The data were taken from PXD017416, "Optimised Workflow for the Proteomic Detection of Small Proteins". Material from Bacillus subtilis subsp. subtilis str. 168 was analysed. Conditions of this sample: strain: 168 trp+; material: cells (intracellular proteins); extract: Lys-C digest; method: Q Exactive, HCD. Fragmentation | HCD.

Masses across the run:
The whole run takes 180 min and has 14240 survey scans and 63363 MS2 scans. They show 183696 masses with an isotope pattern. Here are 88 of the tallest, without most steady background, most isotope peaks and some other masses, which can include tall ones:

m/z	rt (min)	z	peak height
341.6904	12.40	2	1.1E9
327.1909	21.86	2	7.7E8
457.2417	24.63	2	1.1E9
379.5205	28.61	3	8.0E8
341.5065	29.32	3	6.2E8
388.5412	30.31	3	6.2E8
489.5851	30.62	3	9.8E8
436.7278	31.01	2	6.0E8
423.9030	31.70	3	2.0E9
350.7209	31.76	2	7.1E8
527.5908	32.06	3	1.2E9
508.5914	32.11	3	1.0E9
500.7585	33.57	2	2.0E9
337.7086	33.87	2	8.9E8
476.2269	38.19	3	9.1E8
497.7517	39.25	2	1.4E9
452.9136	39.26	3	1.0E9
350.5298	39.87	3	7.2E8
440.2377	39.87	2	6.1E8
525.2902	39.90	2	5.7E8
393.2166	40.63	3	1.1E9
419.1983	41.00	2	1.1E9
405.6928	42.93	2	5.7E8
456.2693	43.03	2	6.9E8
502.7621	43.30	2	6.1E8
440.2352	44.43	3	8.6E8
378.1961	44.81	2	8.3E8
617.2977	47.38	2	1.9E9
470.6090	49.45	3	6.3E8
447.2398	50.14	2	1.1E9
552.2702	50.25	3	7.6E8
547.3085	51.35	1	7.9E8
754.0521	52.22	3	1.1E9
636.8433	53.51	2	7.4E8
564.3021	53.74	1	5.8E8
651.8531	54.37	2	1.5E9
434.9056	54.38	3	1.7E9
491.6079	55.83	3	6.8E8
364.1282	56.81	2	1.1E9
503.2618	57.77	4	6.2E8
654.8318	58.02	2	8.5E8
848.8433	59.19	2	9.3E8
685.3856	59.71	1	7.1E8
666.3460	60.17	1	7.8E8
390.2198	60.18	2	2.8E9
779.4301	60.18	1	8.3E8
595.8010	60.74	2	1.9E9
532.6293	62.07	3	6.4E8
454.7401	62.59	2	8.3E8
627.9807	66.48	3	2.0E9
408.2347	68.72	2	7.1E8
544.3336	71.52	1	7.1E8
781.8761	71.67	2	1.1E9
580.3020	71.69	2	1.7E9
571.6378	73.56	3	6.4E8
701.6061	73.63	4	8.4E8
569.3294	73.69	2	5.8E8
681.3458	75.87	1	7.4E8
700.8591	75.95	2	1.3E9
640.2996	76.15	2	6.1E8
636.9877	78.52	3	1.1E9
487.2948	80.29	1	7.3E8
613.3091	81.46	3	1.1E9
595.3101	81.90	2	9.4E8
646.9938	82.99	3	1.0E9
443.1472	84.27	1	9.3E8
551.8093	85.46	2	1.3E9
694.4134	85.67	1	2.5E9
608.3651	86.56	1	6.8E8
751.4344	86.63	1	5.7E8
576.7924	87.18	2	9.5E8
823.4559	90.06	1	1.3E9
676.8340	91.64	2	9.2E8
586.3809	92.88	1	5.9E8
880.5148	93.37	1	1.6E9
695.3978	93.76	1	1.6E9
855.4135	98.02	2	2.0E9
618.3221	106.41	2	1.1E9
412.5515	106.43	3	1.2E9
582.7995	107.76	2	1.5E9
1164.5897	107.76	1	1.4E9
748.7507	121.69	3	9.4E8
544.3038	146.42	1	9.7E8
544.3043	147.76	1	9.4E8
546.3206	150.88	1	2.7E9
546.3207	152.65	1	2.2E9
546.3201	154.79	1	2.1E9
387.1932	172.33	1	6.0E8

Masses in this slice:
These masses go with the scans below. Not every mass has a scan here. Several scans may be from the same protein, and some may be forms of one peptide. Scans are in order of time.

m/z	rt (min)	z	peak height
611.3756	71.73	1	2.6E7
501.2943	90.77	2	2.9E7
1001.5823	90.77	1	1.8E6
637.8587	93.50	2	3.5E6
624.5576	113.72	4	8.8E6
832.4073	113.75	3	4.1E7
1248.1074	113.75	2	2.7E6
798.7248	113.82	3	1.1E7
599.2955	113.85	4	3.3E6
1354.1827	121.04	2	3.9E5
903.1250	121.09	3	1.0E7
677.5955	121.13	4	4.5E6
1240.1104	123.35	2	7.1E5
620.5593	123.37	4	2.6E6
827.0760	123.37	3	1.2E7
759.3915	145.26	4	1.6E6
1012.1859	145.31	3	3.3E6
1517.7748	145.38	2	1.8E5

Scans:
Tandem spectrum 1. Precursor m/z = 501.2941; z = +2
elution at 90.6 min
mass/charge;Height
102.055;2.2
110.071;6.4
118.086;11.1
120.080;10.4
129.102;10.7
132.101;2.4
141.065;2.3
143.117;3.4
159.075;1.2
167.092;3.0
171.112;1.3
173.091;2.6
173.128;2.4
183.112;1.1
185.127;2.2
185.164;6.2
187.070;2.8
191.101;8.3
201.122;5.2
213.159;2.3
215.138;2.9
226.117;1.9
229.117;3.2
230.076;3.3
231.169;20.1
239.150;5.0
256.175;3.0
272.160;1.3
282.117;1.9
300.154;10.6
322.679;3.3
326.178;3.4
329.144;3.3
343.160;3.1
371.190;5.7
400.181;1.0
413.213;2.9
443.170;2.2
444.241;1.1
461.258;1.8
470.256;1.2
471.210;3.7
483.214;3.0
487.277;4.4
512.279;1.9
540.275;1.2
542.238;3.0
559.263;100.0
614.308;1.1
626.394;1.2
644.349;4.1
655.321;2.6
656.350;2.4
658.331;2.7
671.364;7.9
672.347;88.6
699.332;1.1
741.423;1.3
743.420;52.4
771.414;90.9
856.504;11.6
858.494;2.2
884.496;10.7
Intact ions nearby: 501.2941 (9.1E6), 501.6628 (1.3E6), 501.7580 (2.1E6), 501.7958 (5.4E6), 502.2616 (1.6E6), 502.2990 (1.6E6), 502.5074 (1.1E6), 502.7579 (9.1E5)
Identified fragments: y1 +V (118.09) | y2 +I (231.17) | b2 +VR (256.18) | b4 +GM (444.24) | b5 +D (559.26) | b6 +I (672.35) | b7 +V (771.41) | b8 +I (884.50) | y2-H2O (213.16) | b2-NH3 (239.15) | b5-NH3 (542.24) | b6-NH3 (655.32) | a6 (644.35) | a7 (743.42) | a8 (856.50) | internal DI-CO (201.12) | internal DI (229.12)
Match: VRGMDIVIV (99%)
Source protein: Large ribosomal subunit protein uL5 (rplE, P12877)

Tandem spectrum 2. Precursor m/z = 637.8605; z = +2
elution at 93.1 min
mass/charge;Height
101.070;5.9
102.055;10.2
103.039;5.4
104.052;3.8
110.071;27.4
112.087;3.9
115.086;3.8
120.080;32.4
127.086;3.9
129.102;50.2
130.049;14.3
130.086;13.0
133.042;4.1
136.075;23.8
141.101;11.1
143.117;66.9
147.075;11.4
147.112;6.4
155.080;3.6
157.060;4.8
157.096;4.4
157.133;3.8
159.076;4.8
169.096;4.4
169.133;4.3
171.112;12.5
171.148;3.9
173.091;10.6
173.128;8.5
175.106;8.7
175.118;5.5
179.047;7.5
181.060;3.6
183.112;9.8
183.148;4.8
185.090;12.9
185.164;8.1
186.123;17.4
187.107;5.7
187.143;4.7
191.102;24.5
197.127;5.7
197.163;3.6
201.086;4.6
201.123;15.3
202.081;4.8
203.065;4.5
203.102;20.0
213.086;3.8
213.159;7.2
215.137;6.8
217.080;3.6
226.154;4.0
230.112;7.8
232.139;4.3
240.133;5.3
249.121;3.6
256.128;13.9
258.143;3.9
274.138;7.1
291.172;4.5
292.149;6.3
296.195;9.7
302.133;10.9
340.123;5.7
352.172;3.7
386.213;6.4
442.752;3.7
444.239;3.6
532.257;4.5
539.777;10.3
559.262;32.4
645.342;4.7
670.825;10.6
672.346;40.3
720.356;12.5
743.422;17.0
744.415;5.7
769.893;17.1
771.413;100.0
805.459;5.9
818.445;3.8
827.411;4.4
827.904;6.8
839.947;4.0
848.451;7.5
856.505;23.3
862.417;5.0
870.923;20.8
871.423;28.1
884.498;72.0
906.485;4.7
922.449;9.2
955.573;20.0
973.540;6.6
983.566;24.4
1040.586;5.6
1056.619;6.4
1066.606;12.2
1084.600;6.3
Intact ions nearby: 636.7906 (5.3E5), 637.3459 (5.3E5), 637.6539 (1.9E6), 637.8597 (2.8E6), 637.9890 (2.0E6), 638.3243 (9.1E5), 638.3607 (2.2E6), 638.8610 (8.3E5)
Compared with scan 1, this peptide measures about 273.13 Da heavier. Shared peaks include scan 1's b4, b5, b6, b7 and b8.
Identified fragments: y2 +TA (191.10) | y3 +T (292.15) | b4 (444.24) | b5 +D (559.26) | b6 +I (672.35) | b7 +V (771.41) | b7^2 (386.21) | b8 +I (884.50) | b8^2 (442.75) | b9 +V (983.57) | y2-H2O (173.09) | y3-H2O (274.14) | b10-H2O (1066.61) | a7 (743.42) | a8 (856.51) | a9 (955.57) | imm M (104.05) | imm R-NH3 (112.09)
Match: VRGMDIVIVTTA (99%)
Source protein: Large ribosomal subunit protein uL5 (rplE, P12877)

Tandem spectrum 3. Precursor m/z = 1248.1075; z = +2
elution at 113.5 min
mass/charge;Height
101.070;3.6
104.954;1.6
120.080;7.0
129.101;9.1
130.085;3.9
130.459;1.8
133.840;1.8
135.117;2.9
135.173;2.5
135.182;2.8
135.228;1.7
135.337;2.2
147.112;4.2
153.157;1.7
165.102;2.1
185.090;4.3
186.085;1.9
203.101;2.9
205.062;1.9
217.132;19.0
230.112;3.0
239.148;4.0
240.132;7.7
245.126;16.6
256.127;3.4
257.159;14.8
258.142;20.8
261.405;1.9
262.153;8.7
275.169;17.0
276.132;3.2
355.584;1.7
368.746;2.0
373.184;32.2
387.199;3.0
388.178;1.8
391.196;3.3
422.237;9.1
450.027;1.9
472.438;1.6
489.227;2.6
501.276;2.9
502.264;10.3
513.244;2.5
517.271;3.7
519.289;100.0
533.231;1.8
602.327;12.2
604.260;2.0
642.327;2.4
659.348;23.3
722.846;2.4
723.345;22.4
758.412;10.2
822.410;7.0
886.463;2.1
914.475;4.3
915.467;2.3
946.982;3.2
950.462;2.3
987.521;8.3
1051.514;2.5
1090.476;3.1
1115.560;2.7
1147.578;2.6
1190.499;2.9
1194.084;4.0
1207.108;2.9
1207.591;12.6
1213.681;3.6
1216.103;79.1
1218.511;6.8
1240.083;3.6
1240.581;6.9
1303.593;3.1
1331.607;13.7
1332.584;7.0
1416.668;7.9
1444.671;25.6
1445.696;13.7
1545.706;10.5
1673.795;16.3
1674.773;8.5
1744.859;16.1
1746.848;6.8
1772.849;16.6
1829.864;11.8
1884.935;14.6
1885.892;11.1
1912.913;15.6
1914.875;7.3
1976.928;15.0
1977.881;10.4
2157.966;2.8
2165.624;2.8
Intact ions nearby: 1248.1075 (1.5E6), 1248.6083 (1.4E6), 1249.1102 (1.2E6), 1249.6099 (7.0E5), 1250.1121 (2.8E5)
Identified fragments: y1 +K (147.11) | y2 +Q (275.17) | y3 +F (422.24) | y4 +P (519.29) | y6 +GM[+15.9949] (723.35) | y7 +V (822.41) | y8 +Q (950.46) | y9 +T (1051.51) | b2 +TT (203.10) | b4 +AN (388.18) | b5 +T (489.23) | b6 +D (604.26) | b11 (1218.51) | b12 +L (1331.61) | b13 +L (1444.67) | b13^2 (722.85) | b14 +T (1545.71) | b15 +Q (1673.80) | b16 +V (1772.85) | b17 +G (1829.86) | b18 +M[+15.9949] (1976.93) | y1-H2O (129.10) | y1-NH3 (130.09) | y2-H2O (257.16) | y2-NH3 (258.14) | y4-H2O (501.28) | y4-NH3 (502.26) | y5-CH4SO (602.33) | y6-CH4SO (659.35) | y7-CH4SO (758.41) | y9-CH4SO (987.52) | y10-NH3 (1147.58) | y11-CH4SO (1213.68) | b2-H2O (185.09) | b3-H2O (256.13) | b18-CH4SO (1912.91) | a16 (1744.86) | precursor-CH4SO^2 (1216.10) | internal AN (186.09) | internal GM[+15.9949] (205.06) | internal PF-CO (217.13) | internal TQ (230.11) | internal PF (245.13) | internal FQ (276.13) | internal PFQ (373.18) | imm Q (101.07) | imm F (120.08)
Match: TTANTDEEARELLTQVGM[+15.9949]PFQK (99%)
Source protein: Large ribosomal subunit protein uL5 (rplE, P12877)

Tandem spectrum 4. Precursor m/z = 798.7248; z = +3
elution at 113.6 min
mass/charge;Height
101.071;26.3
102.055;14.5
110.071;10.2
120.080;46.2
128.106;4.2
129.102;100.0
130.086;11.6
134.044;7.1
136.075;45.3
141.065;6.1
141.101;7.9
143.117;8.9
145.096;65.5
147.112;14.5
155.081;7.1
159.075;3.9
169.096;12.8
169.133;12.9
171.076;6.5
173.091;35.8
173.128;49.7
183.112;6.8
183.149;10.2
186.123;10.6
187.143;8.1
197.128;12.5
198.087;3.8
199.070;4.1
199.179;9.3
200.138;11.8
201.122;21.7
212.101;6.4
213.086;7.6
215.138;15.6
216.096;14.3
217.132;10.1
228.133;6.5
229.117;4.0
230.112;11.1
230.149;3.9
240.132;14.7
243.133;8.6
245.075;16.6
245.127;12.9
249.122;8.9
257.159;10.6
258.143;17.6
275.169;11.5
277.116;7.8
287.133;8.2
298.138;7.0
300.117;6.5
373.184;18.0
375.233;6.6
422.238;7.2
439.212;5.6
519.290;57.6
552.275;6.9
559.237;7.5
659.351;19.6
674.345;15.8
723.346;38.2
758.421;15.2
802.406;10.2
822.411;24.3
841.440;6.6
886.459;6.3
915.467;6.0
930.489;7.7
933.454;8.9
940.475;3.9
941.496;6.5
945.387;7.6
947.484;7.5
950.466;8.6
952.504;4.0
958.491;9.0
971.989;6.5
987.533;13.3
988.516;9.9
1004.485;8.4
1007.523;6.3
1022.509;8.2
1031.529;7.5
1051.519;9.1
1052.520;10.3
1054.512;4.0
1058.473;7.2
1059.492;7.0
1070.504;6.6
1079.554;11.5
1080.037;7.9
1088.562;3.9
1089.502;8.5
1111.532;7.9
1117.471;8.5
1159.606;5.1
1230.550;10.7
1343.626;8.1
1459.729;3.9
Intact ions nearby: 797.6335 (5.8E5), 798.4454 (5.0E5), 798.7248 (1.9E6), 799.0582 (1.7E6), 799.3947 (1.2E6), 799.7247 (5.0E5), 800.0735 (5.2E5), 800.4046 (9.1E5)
Relative to scan 3, this peptide measures about 101.05 Da lighter. Recurring here: scan 3's y1, y2, y3, y4, y6, y7, y8 and y9. Moved by the same mass: that scan's b4 to 287.13 (b3 here), b11 to 1117.47 (b10 here), b12 to 1230.55 (b11 here), b13 to 1343.63 (b12 here).
Identified fragments: y1 +K (147.11) | y2 +Q (275.17) | y3 +F (422.24) | y4 +P (519.29) | y6 +GM[+15.9949] (723.35) | y7 +V (822.41) | y8 +Q (950.47) | y9 +T (1051.52) | y18^2 (1054.51) | y19^2 +N (1111.53) | b2 +TA (173.09) | b3 +N (287.13) | b10 (1117.47) | b10^2 (559.24) | b11 +L (1230.55) | b12 +L (1343.63) | y1-H2O (129.10) | y1-NH3 (130.09) | y2-H2O (257.16) | y2-NH3 (258.14) | y6-CH4SO (659.35) | y8-NH3 (933.45) | y18-CH4SO^2 (1022.51) | b2-H2O (155.08) | a2 (145.10) | internal PFQ (373.18) | imm Q (101.07) | imm E (102.06) | imm F (120.08) | y9+i (1052.52)
Match: TANTDEEARELLTQVGM[+15.9949]PFQK (99%)
Source protein: Large ribosomal subunit protein uL5 (rplE, P12877)

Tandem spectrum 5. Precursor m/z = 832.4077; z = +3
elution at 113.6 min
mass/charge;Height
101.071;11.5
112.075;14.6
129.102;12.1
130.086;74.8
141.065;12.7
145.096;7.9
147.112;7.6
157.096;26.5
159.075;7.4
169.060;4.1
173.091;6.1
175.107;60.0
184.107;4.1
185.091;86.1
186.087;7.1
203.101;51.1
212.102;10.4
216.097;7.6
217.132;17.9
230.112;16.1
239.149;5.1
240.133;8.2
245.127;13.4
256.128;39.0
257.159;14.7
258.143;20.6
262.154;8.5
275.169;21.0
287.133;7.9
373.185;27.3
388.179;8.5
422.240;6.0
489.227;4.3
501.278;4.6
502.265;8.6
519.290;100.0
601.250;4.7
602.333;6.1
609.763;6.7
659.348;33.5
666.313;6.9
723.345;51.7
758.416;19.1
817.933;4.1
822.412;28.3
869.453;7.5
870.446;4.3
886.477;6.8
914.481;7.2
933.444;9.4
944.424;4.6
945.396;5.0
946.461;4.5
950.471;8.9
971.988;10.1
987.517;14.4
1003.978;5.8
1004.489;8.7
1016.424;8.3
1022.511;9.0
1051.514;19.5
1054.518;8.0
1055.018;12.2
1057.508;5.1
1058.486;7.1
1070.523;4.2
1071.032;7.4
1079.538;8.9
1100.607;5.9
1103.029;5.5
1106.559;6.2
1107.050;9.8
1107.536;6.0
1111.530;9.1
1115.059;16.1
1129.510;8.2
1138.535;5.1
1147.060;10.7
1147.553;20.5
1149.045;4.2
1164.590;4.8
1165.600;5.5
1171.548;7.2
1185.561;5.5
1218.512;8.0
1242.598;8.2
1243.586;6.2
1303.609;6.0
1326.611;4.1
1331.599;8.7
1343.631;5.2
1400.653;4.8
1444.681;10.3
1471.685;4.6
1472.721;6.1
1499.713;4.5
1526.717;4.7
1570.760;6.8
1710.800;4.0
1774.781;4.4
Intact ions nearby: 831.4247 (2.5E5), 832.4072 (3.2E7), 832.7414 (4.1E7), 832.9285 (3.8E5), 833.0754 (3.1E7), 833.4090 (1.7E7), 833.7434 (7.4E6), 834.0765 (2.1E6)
The same neutral mass as scan 3, in a different charge state and at about the same time. Recurring here: scan 3's y1, y2, y3, y4, y6, y7, y8 and y9.
Identified fragments: y1 +K (147.11) | y2 +Q (275.17) | y3 +F (422.24) | y4 +P (519.29) | y6 +GM[+15.9949] (723.35) | y7 +V (822.41) | y8 +Q (950.47) | y9 +T (1051.51) | y10 +L (1164.59) | y17^2 (1003.98) | y18^2 +T (1054.52) | y19^2 +N (1111.53) | y20^2 +A (1147.06) | b2 +TT (203.10) | b4 +AN (388.18) | b5 +T (489.23) | b11 (1218.51) | b11^2 (609.76) | b12 +L (1331.60) | b12^2 (666.31) | b13 +L (1444.68) | y1-H2O (129.10) | y1-NH3 (130.09) | y2-H2O (257.16) | y2-NH3 (258.14) | y4-H2O (501.28) | y4-NH3 (502.27) | y6-CH4SO (659.35) | y7-CH4SO (758.42) | y8-CH4SO (886.48) | y8-NH3 (933.44) | y9-CH4SO (987.52) | y10-CH4SO (1100.61) | y17-CH4SO^2 (971.99) | y18-CH4SO^2 (1022.51) | y19-CH4SO^2 (1079.54) | y19-NH3^2 (1103.03) | y20-CH4SO^2 (1115.06) | y20-NH3^2 (1138.54) | b2-H2O (185.09) | b3-H2O (256.13) | b11-NH3^2 (601.25) | a2 (175.11) | a12 (1303.61) | internal TA-CO (145.10) | internal VG (157.10) | internal TA (173.09) | internal AN (186.09) | internal TQ-H2O (212.10) | internal NT (216.10) | internal PF-CO (217.13) | internal TQ (230.11) | internal PF (245.13) | internal TAN (287.13) | internal PFQ (373.19) | imm Q (101.07) | y18^2+i (1055.02) | y20^2+i (1147.55) | y10+i (1165.60)
Match: TTANTDEEARELLTQVGM[+15.9949]PFQK (99%)
Source protein: Large ribosomal subunit protein uL5 (rplE, P12877)

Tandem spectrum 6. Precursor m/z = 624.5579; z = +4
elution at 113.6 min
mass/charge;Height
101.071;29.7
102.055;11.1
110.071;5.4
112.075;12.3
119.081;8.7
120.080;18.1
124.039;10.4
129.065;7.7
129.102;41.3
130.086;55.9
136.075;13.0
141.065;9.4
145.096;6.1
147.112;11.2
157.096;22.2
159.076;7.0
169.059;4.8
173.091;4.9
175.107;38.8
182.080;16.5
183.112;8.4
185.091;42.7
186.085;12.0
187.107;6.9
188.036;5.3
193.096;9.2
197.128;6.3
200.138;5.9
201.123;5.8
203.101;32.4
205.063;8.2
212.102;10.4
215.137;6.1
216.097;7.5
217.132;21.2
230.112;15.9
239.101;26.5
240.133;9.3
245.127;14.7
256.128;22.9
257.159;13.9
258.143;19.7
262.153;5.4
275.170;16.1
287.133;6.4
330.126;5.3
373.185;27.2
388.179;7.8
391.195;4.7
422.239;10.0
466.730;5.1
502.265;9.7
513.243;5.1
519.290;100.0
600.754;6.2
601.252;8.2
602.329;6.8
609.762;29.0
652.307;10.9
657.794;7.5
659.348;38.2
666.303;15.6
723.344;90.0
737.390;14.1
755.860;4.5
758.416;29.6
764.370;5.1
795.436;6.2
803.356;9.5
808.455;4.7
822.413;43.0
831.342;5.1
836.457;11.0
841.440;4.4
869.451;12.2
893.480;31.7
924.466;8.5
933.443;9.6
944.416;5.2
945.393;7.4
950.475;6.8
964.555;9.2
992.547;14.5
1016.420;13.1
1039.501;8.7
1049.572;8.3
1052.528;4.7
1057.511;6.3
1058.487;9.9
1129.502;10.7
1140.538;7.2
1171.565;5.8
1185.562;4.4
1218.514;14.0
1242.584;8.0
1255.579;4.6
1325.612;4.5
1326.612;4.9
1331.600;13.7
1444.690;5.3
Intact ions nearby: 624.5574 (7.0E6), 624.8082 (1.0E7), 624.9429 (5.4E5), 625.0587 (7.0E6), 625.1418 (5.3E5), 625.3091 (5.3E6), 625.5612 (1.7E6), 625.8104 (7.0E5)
The same neutral mass as scan 5, in a different charge state and at about the same time. The peaks in common include that scan's b13, y1, y2, y3, y4, y6, y7 and y8.
Identified fragments: y1 +K (147.11) | y2 +Q (275.17) | y3 +F (422.24) | y4 +P (519.29) | y6 +GM[+15.9949] (723.34) | y7 +V (822.41) | y8 +Q (950.48) | b2 +TT (203.10) | b4 +AN (388.18) | b11 (1218.51) | b11^2 (609.76) | b12 +L (1331.60) | b12^2 (666.30) | b13 +L (1444.69) | y1-H2O (129.10) | y1-NH3 (130.09) | y2-H2O (257.16) | y2-NH3 (258.14) | y4-NH3 (502.27) | y5-CH4SO (602.33) | y6-CH4SO (659.35) | y7-CH4SO (758.42) | y8-NH3 (933.44) | b2-H2O (185.09) | b3-H2O (256.13) | b11-H2O^2 (600.75) | b11-NH3^2 (601.25) | b12-NH3^2 (657.79) | b14-H2O^2 (764.37) | a2 (175.11) | internal TA-CO (145.10) | internal VG (157.10) | internal TA (173.09) | internal AN (186.09) | internal LT-H2O (197.13) | internal GM[+15.9949] (205.06) | internal TQ-H2O (212.10) | internal LT (215.14) | internal NT (216.10) | internal PF-CO (217.13) | internal TQ (230.11) | internal PF (245.13) | internal TAN (287.13) | internal EEA (330.13) | internal PFQ (373.19) | imm Q (101.07) | imm E (102.06) | imm F (120.08)
Match: TTANTDEEARELLTQVGM[+15.9949]PFQK (99%)
Source protein: Large ribosomal subunit protein uL5 (rplE, P12877)

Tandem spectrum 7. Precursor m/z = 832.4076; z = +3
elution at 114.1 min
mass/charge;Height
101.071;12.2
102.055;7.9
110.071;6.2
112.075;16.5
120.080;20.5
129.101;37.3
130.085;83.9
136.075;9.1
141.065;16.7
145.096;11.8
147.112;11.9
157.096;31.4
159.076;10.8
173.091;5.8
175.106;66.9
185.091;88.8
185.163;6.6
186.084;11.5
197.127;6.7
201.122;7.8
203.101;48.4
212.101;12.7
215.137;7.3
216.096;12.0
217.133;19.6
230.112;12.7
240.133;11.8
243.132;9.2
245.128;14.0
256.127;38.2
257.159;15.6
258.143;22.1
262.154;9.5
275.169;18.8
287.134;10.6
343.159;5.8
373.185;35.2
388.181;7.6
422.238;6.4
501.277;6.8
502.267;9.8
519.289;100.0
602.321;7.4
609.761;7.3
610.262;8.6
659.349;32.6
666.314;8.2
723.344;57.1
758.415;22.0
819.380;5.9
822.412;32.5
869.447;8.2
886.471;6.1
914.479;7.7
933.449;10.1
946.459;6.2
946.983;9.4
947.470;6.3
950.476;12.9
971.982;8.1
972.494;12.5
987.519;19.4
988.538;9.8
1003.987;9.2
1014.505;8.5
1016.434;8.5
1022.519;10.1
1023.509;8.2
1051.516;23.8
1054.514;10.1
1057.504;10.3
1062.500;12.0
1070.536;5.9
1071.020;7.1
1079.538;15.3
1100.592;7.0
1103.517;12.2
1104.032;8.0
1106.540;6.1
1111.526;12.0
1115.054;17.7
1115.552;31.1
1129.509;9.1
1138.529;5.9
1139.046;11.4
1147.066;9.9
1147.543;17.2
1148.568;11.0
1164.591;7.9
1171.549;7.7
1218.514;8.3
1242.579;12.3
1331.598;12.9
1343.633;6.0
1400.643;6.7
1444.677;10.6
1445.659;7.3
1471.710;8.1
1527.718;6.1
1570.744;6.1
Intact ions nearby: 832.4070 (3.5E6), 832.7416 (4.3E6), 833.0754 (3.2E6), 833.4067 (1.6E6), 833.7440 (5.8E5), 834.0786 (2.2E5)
Same precursor as scan 5. Recurring here: that scan's y6, y7, y8, y9, y10, y17^2, y18^2 and y19^2.
Identified fragments: y1 +K (147.11) | y2 +Q (275.17) | y3 +F (422.24) | y4 +P (519.29) | y6 +GM[+15.9949] (723.34) | y7 +V (822.41) | y8 +Q (950.48) | y9 +T (1051.52) | y10 +L (1164.59) | y17^2 (1003.99) | y18^2 +T (1054.51) | y19^2 +N (1111.53) | b2 +TT (203.10) | b4 +AN (388.18) | b11 (1218.51) | b11^2 (609.76) | b12 +L (1331.60) | b13 +L (1444.68) | y1-H2O (129.10) | y1-NH3 (130.09) | y2-H2O (257.16) | y2-NH3 (258.14) | y4-H2O (501.28) | y4-NH3 (502.27) | y6-CH4SO (659.35) | y7-CH4SO (758.42) | y8-CH4SO (886.47) | y8-NH3 (933.45) | y9-CH4SO (987.52) | y18-CH4SO^2 (1022.52) | y19-CH4SO^2 (1079.54) | y20-NH3^2 (1138.53) | b2-H2O (185.09) | b3-H2O (256.13) | b14-H2O (1527.72) | a2 (175.11) | internal TA-CO (145.10) | internal VG (157.10) | internal TA (173.09) | internal LT-H2O (197.13) | internal TQ-H2O (212.10) | internal LT (215.14) | internal NT (216.10) | internal PF-CO (217.13) | internal TQ (230.11) | internal EL (243.13) | internal PF (245.13) | internal TAN (287.13) | internal PFQ (373.19) | imm Q (101.07) | imm E (102.06) | imm F (120.08) | b11^2+i (610.26)
Match: TTANTDEEARELLTQVGM[+15.9949]PFQK (99%)
Source protein: Large ribosomal subunit protein uL5 (rplE, P12877)

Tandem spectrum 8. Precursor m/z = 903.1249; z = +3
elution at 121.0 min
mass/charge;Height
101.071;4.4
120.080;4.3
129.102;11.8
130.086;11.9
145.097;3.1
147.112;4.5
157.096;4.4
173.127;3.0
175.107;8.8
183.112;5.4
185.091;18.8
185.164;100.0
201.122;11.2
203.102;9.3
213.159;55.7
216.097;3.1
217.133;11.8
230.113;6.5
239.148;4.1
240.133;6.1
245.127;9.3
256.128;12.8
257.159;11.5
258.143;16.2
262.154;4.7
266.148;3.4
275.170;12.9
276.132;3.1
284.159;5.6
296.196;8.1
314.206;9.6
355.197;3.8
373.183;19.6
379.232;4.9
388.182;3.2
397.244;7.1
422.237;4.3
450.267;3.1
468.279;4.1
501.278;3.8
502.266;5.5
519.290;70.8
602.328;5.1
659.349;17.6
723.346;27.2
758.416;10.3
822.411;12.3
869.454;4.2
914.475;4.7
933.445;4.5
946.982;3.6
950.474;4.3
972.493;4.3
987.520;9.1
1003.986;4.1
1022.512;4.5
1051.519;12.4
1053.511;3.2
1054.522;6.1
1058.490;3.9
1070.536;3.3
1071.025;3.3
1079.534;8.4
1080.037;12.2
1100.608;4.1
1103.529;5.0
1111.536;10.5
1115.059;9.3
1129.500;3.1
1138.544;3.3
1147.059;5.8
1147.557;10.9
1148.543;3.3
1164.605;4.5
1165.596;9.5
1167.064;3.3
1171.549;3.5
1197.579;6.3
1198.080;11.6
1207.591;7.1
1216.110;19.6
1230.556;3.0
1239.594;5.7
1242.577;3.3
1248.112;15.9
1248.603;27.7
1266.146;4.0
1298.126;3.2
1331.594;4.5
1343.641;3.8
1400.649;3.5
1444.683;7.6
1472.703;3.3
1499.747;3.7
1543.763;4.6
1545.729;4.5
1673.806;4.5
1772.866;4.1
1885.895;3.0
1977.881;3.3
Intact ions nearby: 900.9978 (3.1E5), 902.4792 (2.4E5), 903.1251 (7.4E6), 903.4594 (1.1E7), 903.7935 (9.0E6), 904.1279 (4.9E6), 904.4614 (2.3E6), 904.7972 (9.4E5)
Compared with scan 6, the neutral mass is about 212.15 Da heavier. The peaks in common include scan 6's y1, y2, y3, y4, y6, y7 and y8. Shifted by that mass: that scan's b12 to 1543.76 (b14 here).
Identified fragments: y1 +K (147.11) | y2 +Q (275.17) | y3 +F (422.24) | y4 +P (519.29) | y6 +GM[+15.9949] (723.35) | y7 +V (822.41) | y8 +Q (950.47) | y9 +T (1051.52) | y10 +L (1164.61) | y17^2 (1003.99) | y18^2 +T (1054.52) | y19^2 +N (1111.54) | y20^2 +A (1147.06) | y21^2 +T (1197.58) | y22^2 +T (1248.11) | b2 +IV (213.16) | b3 +T (314.21) | b14 (1543.76) | y1-H2O (129.10) | y1-NH3 (130.09) | y2-H2O (257.16) | y2-NH3 (258.14) | y4-H2O (501.28) | y4-NH3 (502.27) | y5-CH4SO (602.33) | y6-CH4SO (659.35) | y7-CH4SO (758.42) | y8-NH3 (933.45) | y9-CH4SO (987.52) | y10-CH4SO (1100.61) | y18-CH4SO^2 (1022.51) | y19-CH4SO^2 (1079.53) | y20-CH4SO^2 (1115.06) | y20-NH3^2 (1138.54) | y22-CH4SO^2 (1216.11) | y22-NH3^2 (1239.59) | b3-H2O (296.20) | b4-H2O (397.24) | b5-H2O (468.28) | a2 (185.16) | internal VG (157.10) | internal VT-CO (173.13) | internal TT-CO (175.11) | internal VT-H2O (183.11) | internal TT-H2O (185.09) | internal VT (201.12) | internal TT (203.10) | internal NT (216.10) | internal PF-CO (217.13) | internal TQ (230.11) | internal PF (245.13) | internal FQ (276.13) | internal PFQ (373.18) | internal TTAN (388.18) | imm Q (101.07) | imm F (120.08) | y19-CH4SO^2+i (1080.04) | y20^2+i (1147.56) | y21^2+i (1198.08) | y22^2+i (1248.60)
Match: IVTTANTDEEARELLTQVGM[+15.9949]PFQK (99%)
Source protein: Large ribosomal subunit protein uL5 (rplE, P12877)

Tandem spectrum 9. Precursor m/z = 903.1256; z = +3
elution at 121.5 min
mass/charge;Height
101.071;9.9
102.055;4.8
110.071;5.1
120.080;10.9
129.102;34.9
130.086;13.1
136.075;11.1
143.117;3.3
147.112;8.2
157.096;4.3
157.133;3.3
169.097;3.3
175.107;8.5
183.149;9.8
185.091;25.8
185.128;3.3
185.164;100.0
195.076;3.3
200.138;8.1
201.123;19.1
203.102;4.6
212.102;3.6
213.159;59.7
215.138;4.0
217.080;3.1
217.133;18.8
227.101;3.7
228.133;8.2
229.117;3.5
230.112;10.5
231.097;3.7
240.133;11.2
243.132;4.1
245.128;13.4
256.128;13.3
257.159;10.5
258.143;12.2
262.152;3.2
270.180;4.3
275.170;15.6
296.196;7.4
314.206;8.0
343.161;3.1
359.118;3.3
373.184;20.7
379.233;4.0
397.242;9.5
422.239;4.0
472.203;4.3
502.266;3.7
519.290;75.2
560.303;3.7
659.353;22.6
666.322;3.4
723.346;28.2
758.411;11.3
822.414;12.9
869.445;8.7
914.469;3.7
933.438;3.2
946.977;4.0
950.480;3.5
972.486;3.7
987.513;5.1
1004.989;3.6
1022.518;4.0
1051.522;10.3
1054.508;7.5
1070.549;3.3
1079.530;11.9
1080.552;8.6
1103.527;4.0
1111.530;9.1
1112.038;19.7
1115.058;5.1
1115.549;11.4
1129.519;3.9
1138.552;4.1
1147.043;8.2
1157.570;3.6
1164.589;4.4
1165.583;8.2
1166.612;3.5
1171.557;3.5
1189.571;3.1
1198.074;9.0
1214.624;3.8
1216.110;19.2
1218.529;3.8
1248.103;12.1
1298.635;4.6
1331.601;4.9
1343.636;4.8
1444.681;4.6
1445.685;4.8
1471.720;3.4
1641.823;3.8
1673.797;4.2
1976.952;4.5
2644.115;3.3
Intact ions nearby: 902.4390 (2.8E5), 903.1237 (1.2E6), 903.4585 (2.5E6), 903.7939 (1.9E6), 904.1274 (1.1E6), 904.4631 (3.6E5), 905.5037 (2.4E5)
The same precursor as scan 8. The peaks in common include that scan's y7, y8, y9, y10, y18^2, y19^2, y20^2 and y22^2.
Identified fragments: y1 +K (147.11) | y2 +Q (275.17) | y3 +F (422.24) | y4 +P (519.29) | y5 +M[+15.9949] (666.32) | y6 +G (723.35) | y7 +V (822.41) | y8 +Q (950.48) | y9 +T (1051.52) | y10 +L (1164.59) | y18^2 (1054.51) | y19^2 +N (1111.53) | y20^2 +A (1147.04) | y22^2 +TT (1248.10) | b2 +IV (213.16) | b3 +T (314.21) | y1-H2O (129.10) | y1-NH3 (130.09) | y2-H2O (257.16) | y2-NH3 (258.14) | y4-NH3 (502.27) | y7-CH4SO (758.41) | y8-NH3 (933.44) | y18-CH4SO^2 (1022.52) | y19-CH4SO^2 (1079.53) | y20-CH4SO^2 (1115.06) | y20-NH3^2 (1138.55) | y22-CH4SO^2 (1216.11) | b3-H2O (296.20) | b4-H2O (397.24) | a2 (185.16) | internal VG (157.10) | internal TT-CO (175.11) | internal TT-H2O (185.09) | internal QV-CO (200.14) | internal VT (201.12) | internal TT (203.10) | internal TQ-H2O (212.10) | internal LT (215.14) | internal TD (217.08) | internal PF-CO (217.13) | internal QV (228.13) | internal TQ (230.11) | internal EL (243.13) | internal PF (245.13) | internal PFQ (373.18) | imm Q (101.07) | imm E (102.06) | imm F (120.08) | y19^2+i (1112.04)
Match: IVTTANTDEEARELLTQVGM[+15.9949]PFQK (99%)
Source protein: Large ribosomal subunit protein uL5 (rplE, P12877)

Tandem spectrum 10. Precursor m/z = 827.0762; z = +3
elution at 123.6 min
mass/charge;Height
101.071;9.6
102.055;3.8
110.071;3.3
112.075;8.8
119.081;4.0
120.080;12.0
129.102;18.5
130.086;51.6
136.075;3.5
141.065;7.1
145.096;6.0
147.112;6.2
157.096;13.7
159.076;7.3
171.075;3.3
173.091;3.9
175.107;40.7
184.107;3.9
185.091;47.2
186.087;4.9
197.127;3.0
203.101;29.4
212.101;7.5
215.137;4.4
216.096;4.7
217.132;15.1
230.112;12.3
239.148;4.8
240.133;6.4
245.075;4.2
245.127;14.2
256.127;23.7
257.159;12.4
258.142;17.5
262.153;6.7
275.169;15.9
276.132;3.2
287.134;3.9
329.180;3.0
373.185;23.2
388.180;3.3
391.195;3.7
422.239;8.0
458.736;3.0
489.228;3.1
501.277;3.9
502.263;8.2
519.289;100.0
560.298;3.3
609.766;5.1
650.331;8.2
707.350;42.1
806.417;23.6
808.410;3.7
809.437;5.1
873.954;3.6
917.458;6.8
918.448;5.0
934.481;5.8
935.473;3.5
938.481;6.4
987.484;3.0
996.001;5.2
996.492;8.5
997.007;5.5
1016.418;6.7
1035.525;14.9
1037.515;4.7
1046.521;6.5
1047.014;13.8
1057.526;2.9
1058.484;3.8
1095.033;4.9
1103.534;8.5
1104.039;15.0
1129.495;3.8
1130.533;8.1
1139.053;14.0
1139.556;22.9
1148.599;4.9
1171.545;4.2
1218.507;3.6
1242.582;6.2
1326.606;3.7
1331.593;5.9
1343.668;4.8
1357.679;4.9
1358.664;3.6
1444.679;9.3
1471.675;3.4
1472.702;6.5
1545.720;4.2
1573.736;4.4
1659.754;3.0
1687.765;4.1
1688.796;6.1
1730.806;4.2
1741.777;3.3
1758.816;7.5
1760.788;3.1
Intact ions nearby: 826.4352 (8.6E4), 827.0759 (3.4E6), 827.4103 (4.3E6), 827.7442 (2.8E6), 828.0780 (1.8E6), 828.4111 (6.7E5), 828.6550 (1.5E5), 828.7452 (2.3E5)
Against scan 3, this peptide measures about 15.99 Da lighter. The peaks in common include scan 3's b11, b12, b13, b14, y1, y2, y3 and y4. Shifted by that mass: that scan's y6 to 707.35, y7 to 806.42, y8 to 934.48, y9 to 1035.53.
Identified fragments: y1 +K (147.11) | y2 +Q (275.17) | y3 +F (422.24) | y4 +P (519.29) | y5 +M (650.33) | y6 +G (707.35) | y7 +V (806.42) | y8 +Q (934.48) | y9 +T (1035.53) | y10 +L (1148.60) | y14^2 (809.44) | y15^2 +E (873.95) | y16^2 +E (938.48) | y17^2 +D (996.00) | y18^2 +T (1046.52) | y19^2 +N (1103.53) | y20^2 +A (1139.05) | b2 +TT (203.10) | b4 +AN (388.18) | b5 +T (489.23) | b11 (1218.51) | b11^2 (609.77) | b12 +L (1331.59) | b13 +L (1444.68) | b14 +T (1545.72) | y1-H2O (129.10) | y1-NH3 (130.09) | y2-H2O (257.16) | y2-NH3 (258.14) | y4-H2O (501.28) | y4-NH3 (502.26) | y8-NH3 (917.46) | y17-NH3^2 (987.48) | y18-H2O^2 (1037.52) | y19-NH3^2 (1095.03) | y20-NH3^2 (1130.53) | b2-H2O (185.09) | b3-H2O (256.13) | a2 (175.11) | internal TA-CO (145.10) | internal VG (157.10) | internal TA (173.09) | internal AN (186.09) | internal LT-H2O (197.13) | internal TQ-H2O (212.10) | internal LT (215.14) | internal NT (216.10) | internal PF-CO (217.13) | internal TQ (230.11) | internal DE (245.08) | internal PF (245.13) | internal FQ (276.13) | internal TAN (287.13) | internal TQV (329.18) | internal PFQ (373.19) | imm Q (101.07) | imm E (102.06) | imm F (120.08) | y18^2+i (1047.01) | y19^2+i (1104.04) | y20^2+i (1139.56)
Match: TTANTDEEARELLTQVGMPFQK (99%)
Source protein: Large ribosomal subunit protein uL5 (rplE, P12877)

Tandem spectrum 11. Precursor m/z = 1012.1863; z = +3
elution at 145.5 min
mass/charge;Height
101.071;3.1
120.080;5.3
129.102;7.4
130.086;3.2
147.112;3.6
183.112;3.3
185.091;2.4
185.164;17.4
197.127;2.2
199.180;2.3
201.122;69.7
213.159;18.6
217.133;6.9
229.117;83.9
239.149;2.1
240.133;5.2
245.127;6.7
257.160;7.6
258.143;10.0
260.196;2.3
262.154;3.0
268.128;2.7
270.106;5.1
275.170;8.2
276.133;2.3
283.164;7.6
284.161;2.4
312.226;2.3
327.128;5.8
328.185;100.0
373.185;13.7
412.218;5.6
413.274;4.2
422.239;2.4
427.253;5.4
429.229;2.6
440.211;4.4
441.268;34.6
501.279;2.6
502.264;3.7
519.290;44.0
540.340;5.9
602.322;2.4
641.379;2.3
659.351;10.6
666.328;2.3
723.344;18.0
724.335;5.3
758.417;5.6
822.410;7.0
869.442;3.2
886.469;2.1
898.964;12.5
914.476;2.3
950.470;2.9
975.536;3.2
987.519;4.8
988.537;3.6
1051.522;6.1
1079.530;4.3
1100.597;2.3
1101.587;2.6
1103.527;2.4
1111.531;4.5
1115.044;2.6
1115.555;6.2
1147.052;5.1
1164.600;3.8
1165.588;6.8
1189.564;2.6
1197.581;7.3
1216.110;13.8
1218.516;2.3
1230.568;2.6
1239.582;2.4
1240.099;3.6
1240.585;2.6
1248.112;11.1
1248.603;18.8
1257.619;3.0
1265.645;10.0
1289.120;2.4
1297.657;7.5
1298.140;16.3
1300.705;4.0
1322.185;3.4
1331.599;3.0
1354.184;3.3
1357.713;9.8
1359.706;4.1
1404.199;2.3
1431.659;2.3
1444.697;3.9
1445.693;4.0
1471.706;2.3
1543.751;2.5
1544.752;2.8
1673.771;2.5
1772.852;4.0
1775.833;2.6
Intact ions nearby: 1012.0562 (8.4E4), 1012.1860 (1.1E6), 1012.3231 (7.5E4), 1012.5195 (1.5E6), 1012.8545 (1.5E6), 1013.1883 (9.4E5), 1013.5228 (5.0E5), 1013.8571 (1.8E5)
Relative to scan 9, the neutral mass is about 327.18 Da heavier. Recurring here: scan 9's y6, y7, y8, y9, y10, y19^2, y20^2 and y22^2. Shifted by that mass: that scan's b2 to 540.34 (b5 here), b3 to 641.38 (b6 here).
Identified fragments: y1 +K (147.11) | y2 +Q (275.17) | y3 +F (422.24) | y4 +P (519.29) | y5 +M[+15.9949] (666.33) | y6 +G (723.34) | y7 +V (822.41) | y8 +Q (950.47) | y9 +T (1051.52) | y10 +L (1164.60) | y19^2 (1111.53) | y20^2 +A (1147.05) | y21^2 +T (1197.58) | y22^2 +T (1248.11) | y23^2 +V (1297.66) | y24^2 +I (1354.18) | b2 +DI (229.12) | b3 +V (328.19) | b4 +I (441.27) | b5 +V (540.34) | b6 +T (641.38) | b26^2 (1444.70) | y1-H2O (129.10) | y1-NH3 (130.09) | y2-H2O (257.16) | y2-NH3 (258.14) | y4-H2O (501.28) | y4-NH3 (502.26) | y5-CH4SO (602.32) | y6-CH4SO (659.35) | y7-CH4SO (758.42) | y8-CH4SO (886.47) | y9-CH4SO (987.52) | y10-CH4SO (1100.60) | y19-CH4SO^2 (1079.53) | y22-CH4SO^2 (1216.11) | y22-NH3^2 (1239.58) | y23-NH3^2 (1289.12) | y24-CH4SO^2 (1322.19) | b24-H2O^2 (1298.14) | a2 (201.12) | a4 (413.27) | internal IV-CO (185.16) | internal IV (213.16) | internal PF-CO (217.13) | internal PF (245.13) | internal FQ (276.13) | internal VIV (312.23) | internal PFQ (373.19) | imm Q (101.07) | imm F (120.08) | y22^2+i (1248.60)
Match: DIVIVTTANTDEEARELLTQVGM[+15.9949]PFQK (99%)
Source protein: Large ribosomal subunit protein uL5 (rplE, P12877)

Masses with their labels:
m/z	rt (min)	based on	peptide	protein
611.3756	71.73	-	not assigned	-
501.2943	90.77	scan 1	VRGMDIVIV	rplE
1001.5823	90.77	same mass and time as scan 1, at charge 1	VRGMDIVIV	rplE
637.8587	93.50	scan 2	VRGMDIVIVTTA	rplE
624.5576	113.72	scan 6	TTANTDEEARELLTQVGM[+15.9949]PFQK	rplE
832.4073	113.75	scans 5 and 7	TTANTDEEARELLTQVGM[+15.9949]PFQK	rplE
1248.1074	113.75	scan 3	TTANTDEEARELLTQVGM[+15.9949]PFQK	rplE
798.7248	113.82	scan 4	TANTDEEARELLTQVGM[+15.9949]PFQK	rplE
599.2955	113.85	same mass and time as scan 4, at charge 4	TANTDEEARELLTQVGM[+15.9949]PFQK	rplE
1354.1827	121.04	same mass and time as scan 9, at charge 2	IVTTANTDEEARELLTQVGM[+15.9949]PFQK	rplE
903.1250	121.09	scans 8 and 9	IVTTANTDEEARELLTQVGM[+15.9949]PFQK	rplE
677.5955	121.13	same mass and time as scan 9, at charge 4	IVTTANTDEEARELLTQVGM[+15.9949]PFQK	rplE
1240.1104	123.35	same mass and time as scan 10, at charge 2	TTANTDEEARELLTQVGMPFQK	rplE
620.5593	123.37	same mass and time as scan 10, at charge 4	TTANTDEEARELLTQVGMPFQK	rplE
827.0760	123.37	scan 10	TTANTDEEARELLTQVGMPFQK	rplE
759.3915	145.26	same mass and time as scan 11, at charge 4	DIVIVTTANTDEEARELLTQVGM[+15.9949]PFQK	rplE
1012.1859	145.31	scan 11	DIVIVTTANTDEEARELLTQVGM[+15.9949]PFQK	rplE
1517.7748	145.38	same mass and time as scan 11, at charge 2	DIVIVTTANTDEEARELLTQVGM[+15.9949]PFQK	rplE

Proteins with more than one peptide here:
- Scans 1, 2, 3, 4, 5, 6, 7, 8, 9, 10 and 11: 6 peptides of Large ribosomal subunit protein uL5 (rplE, P12877). These scans cover residues 149-179 of its 179 residues.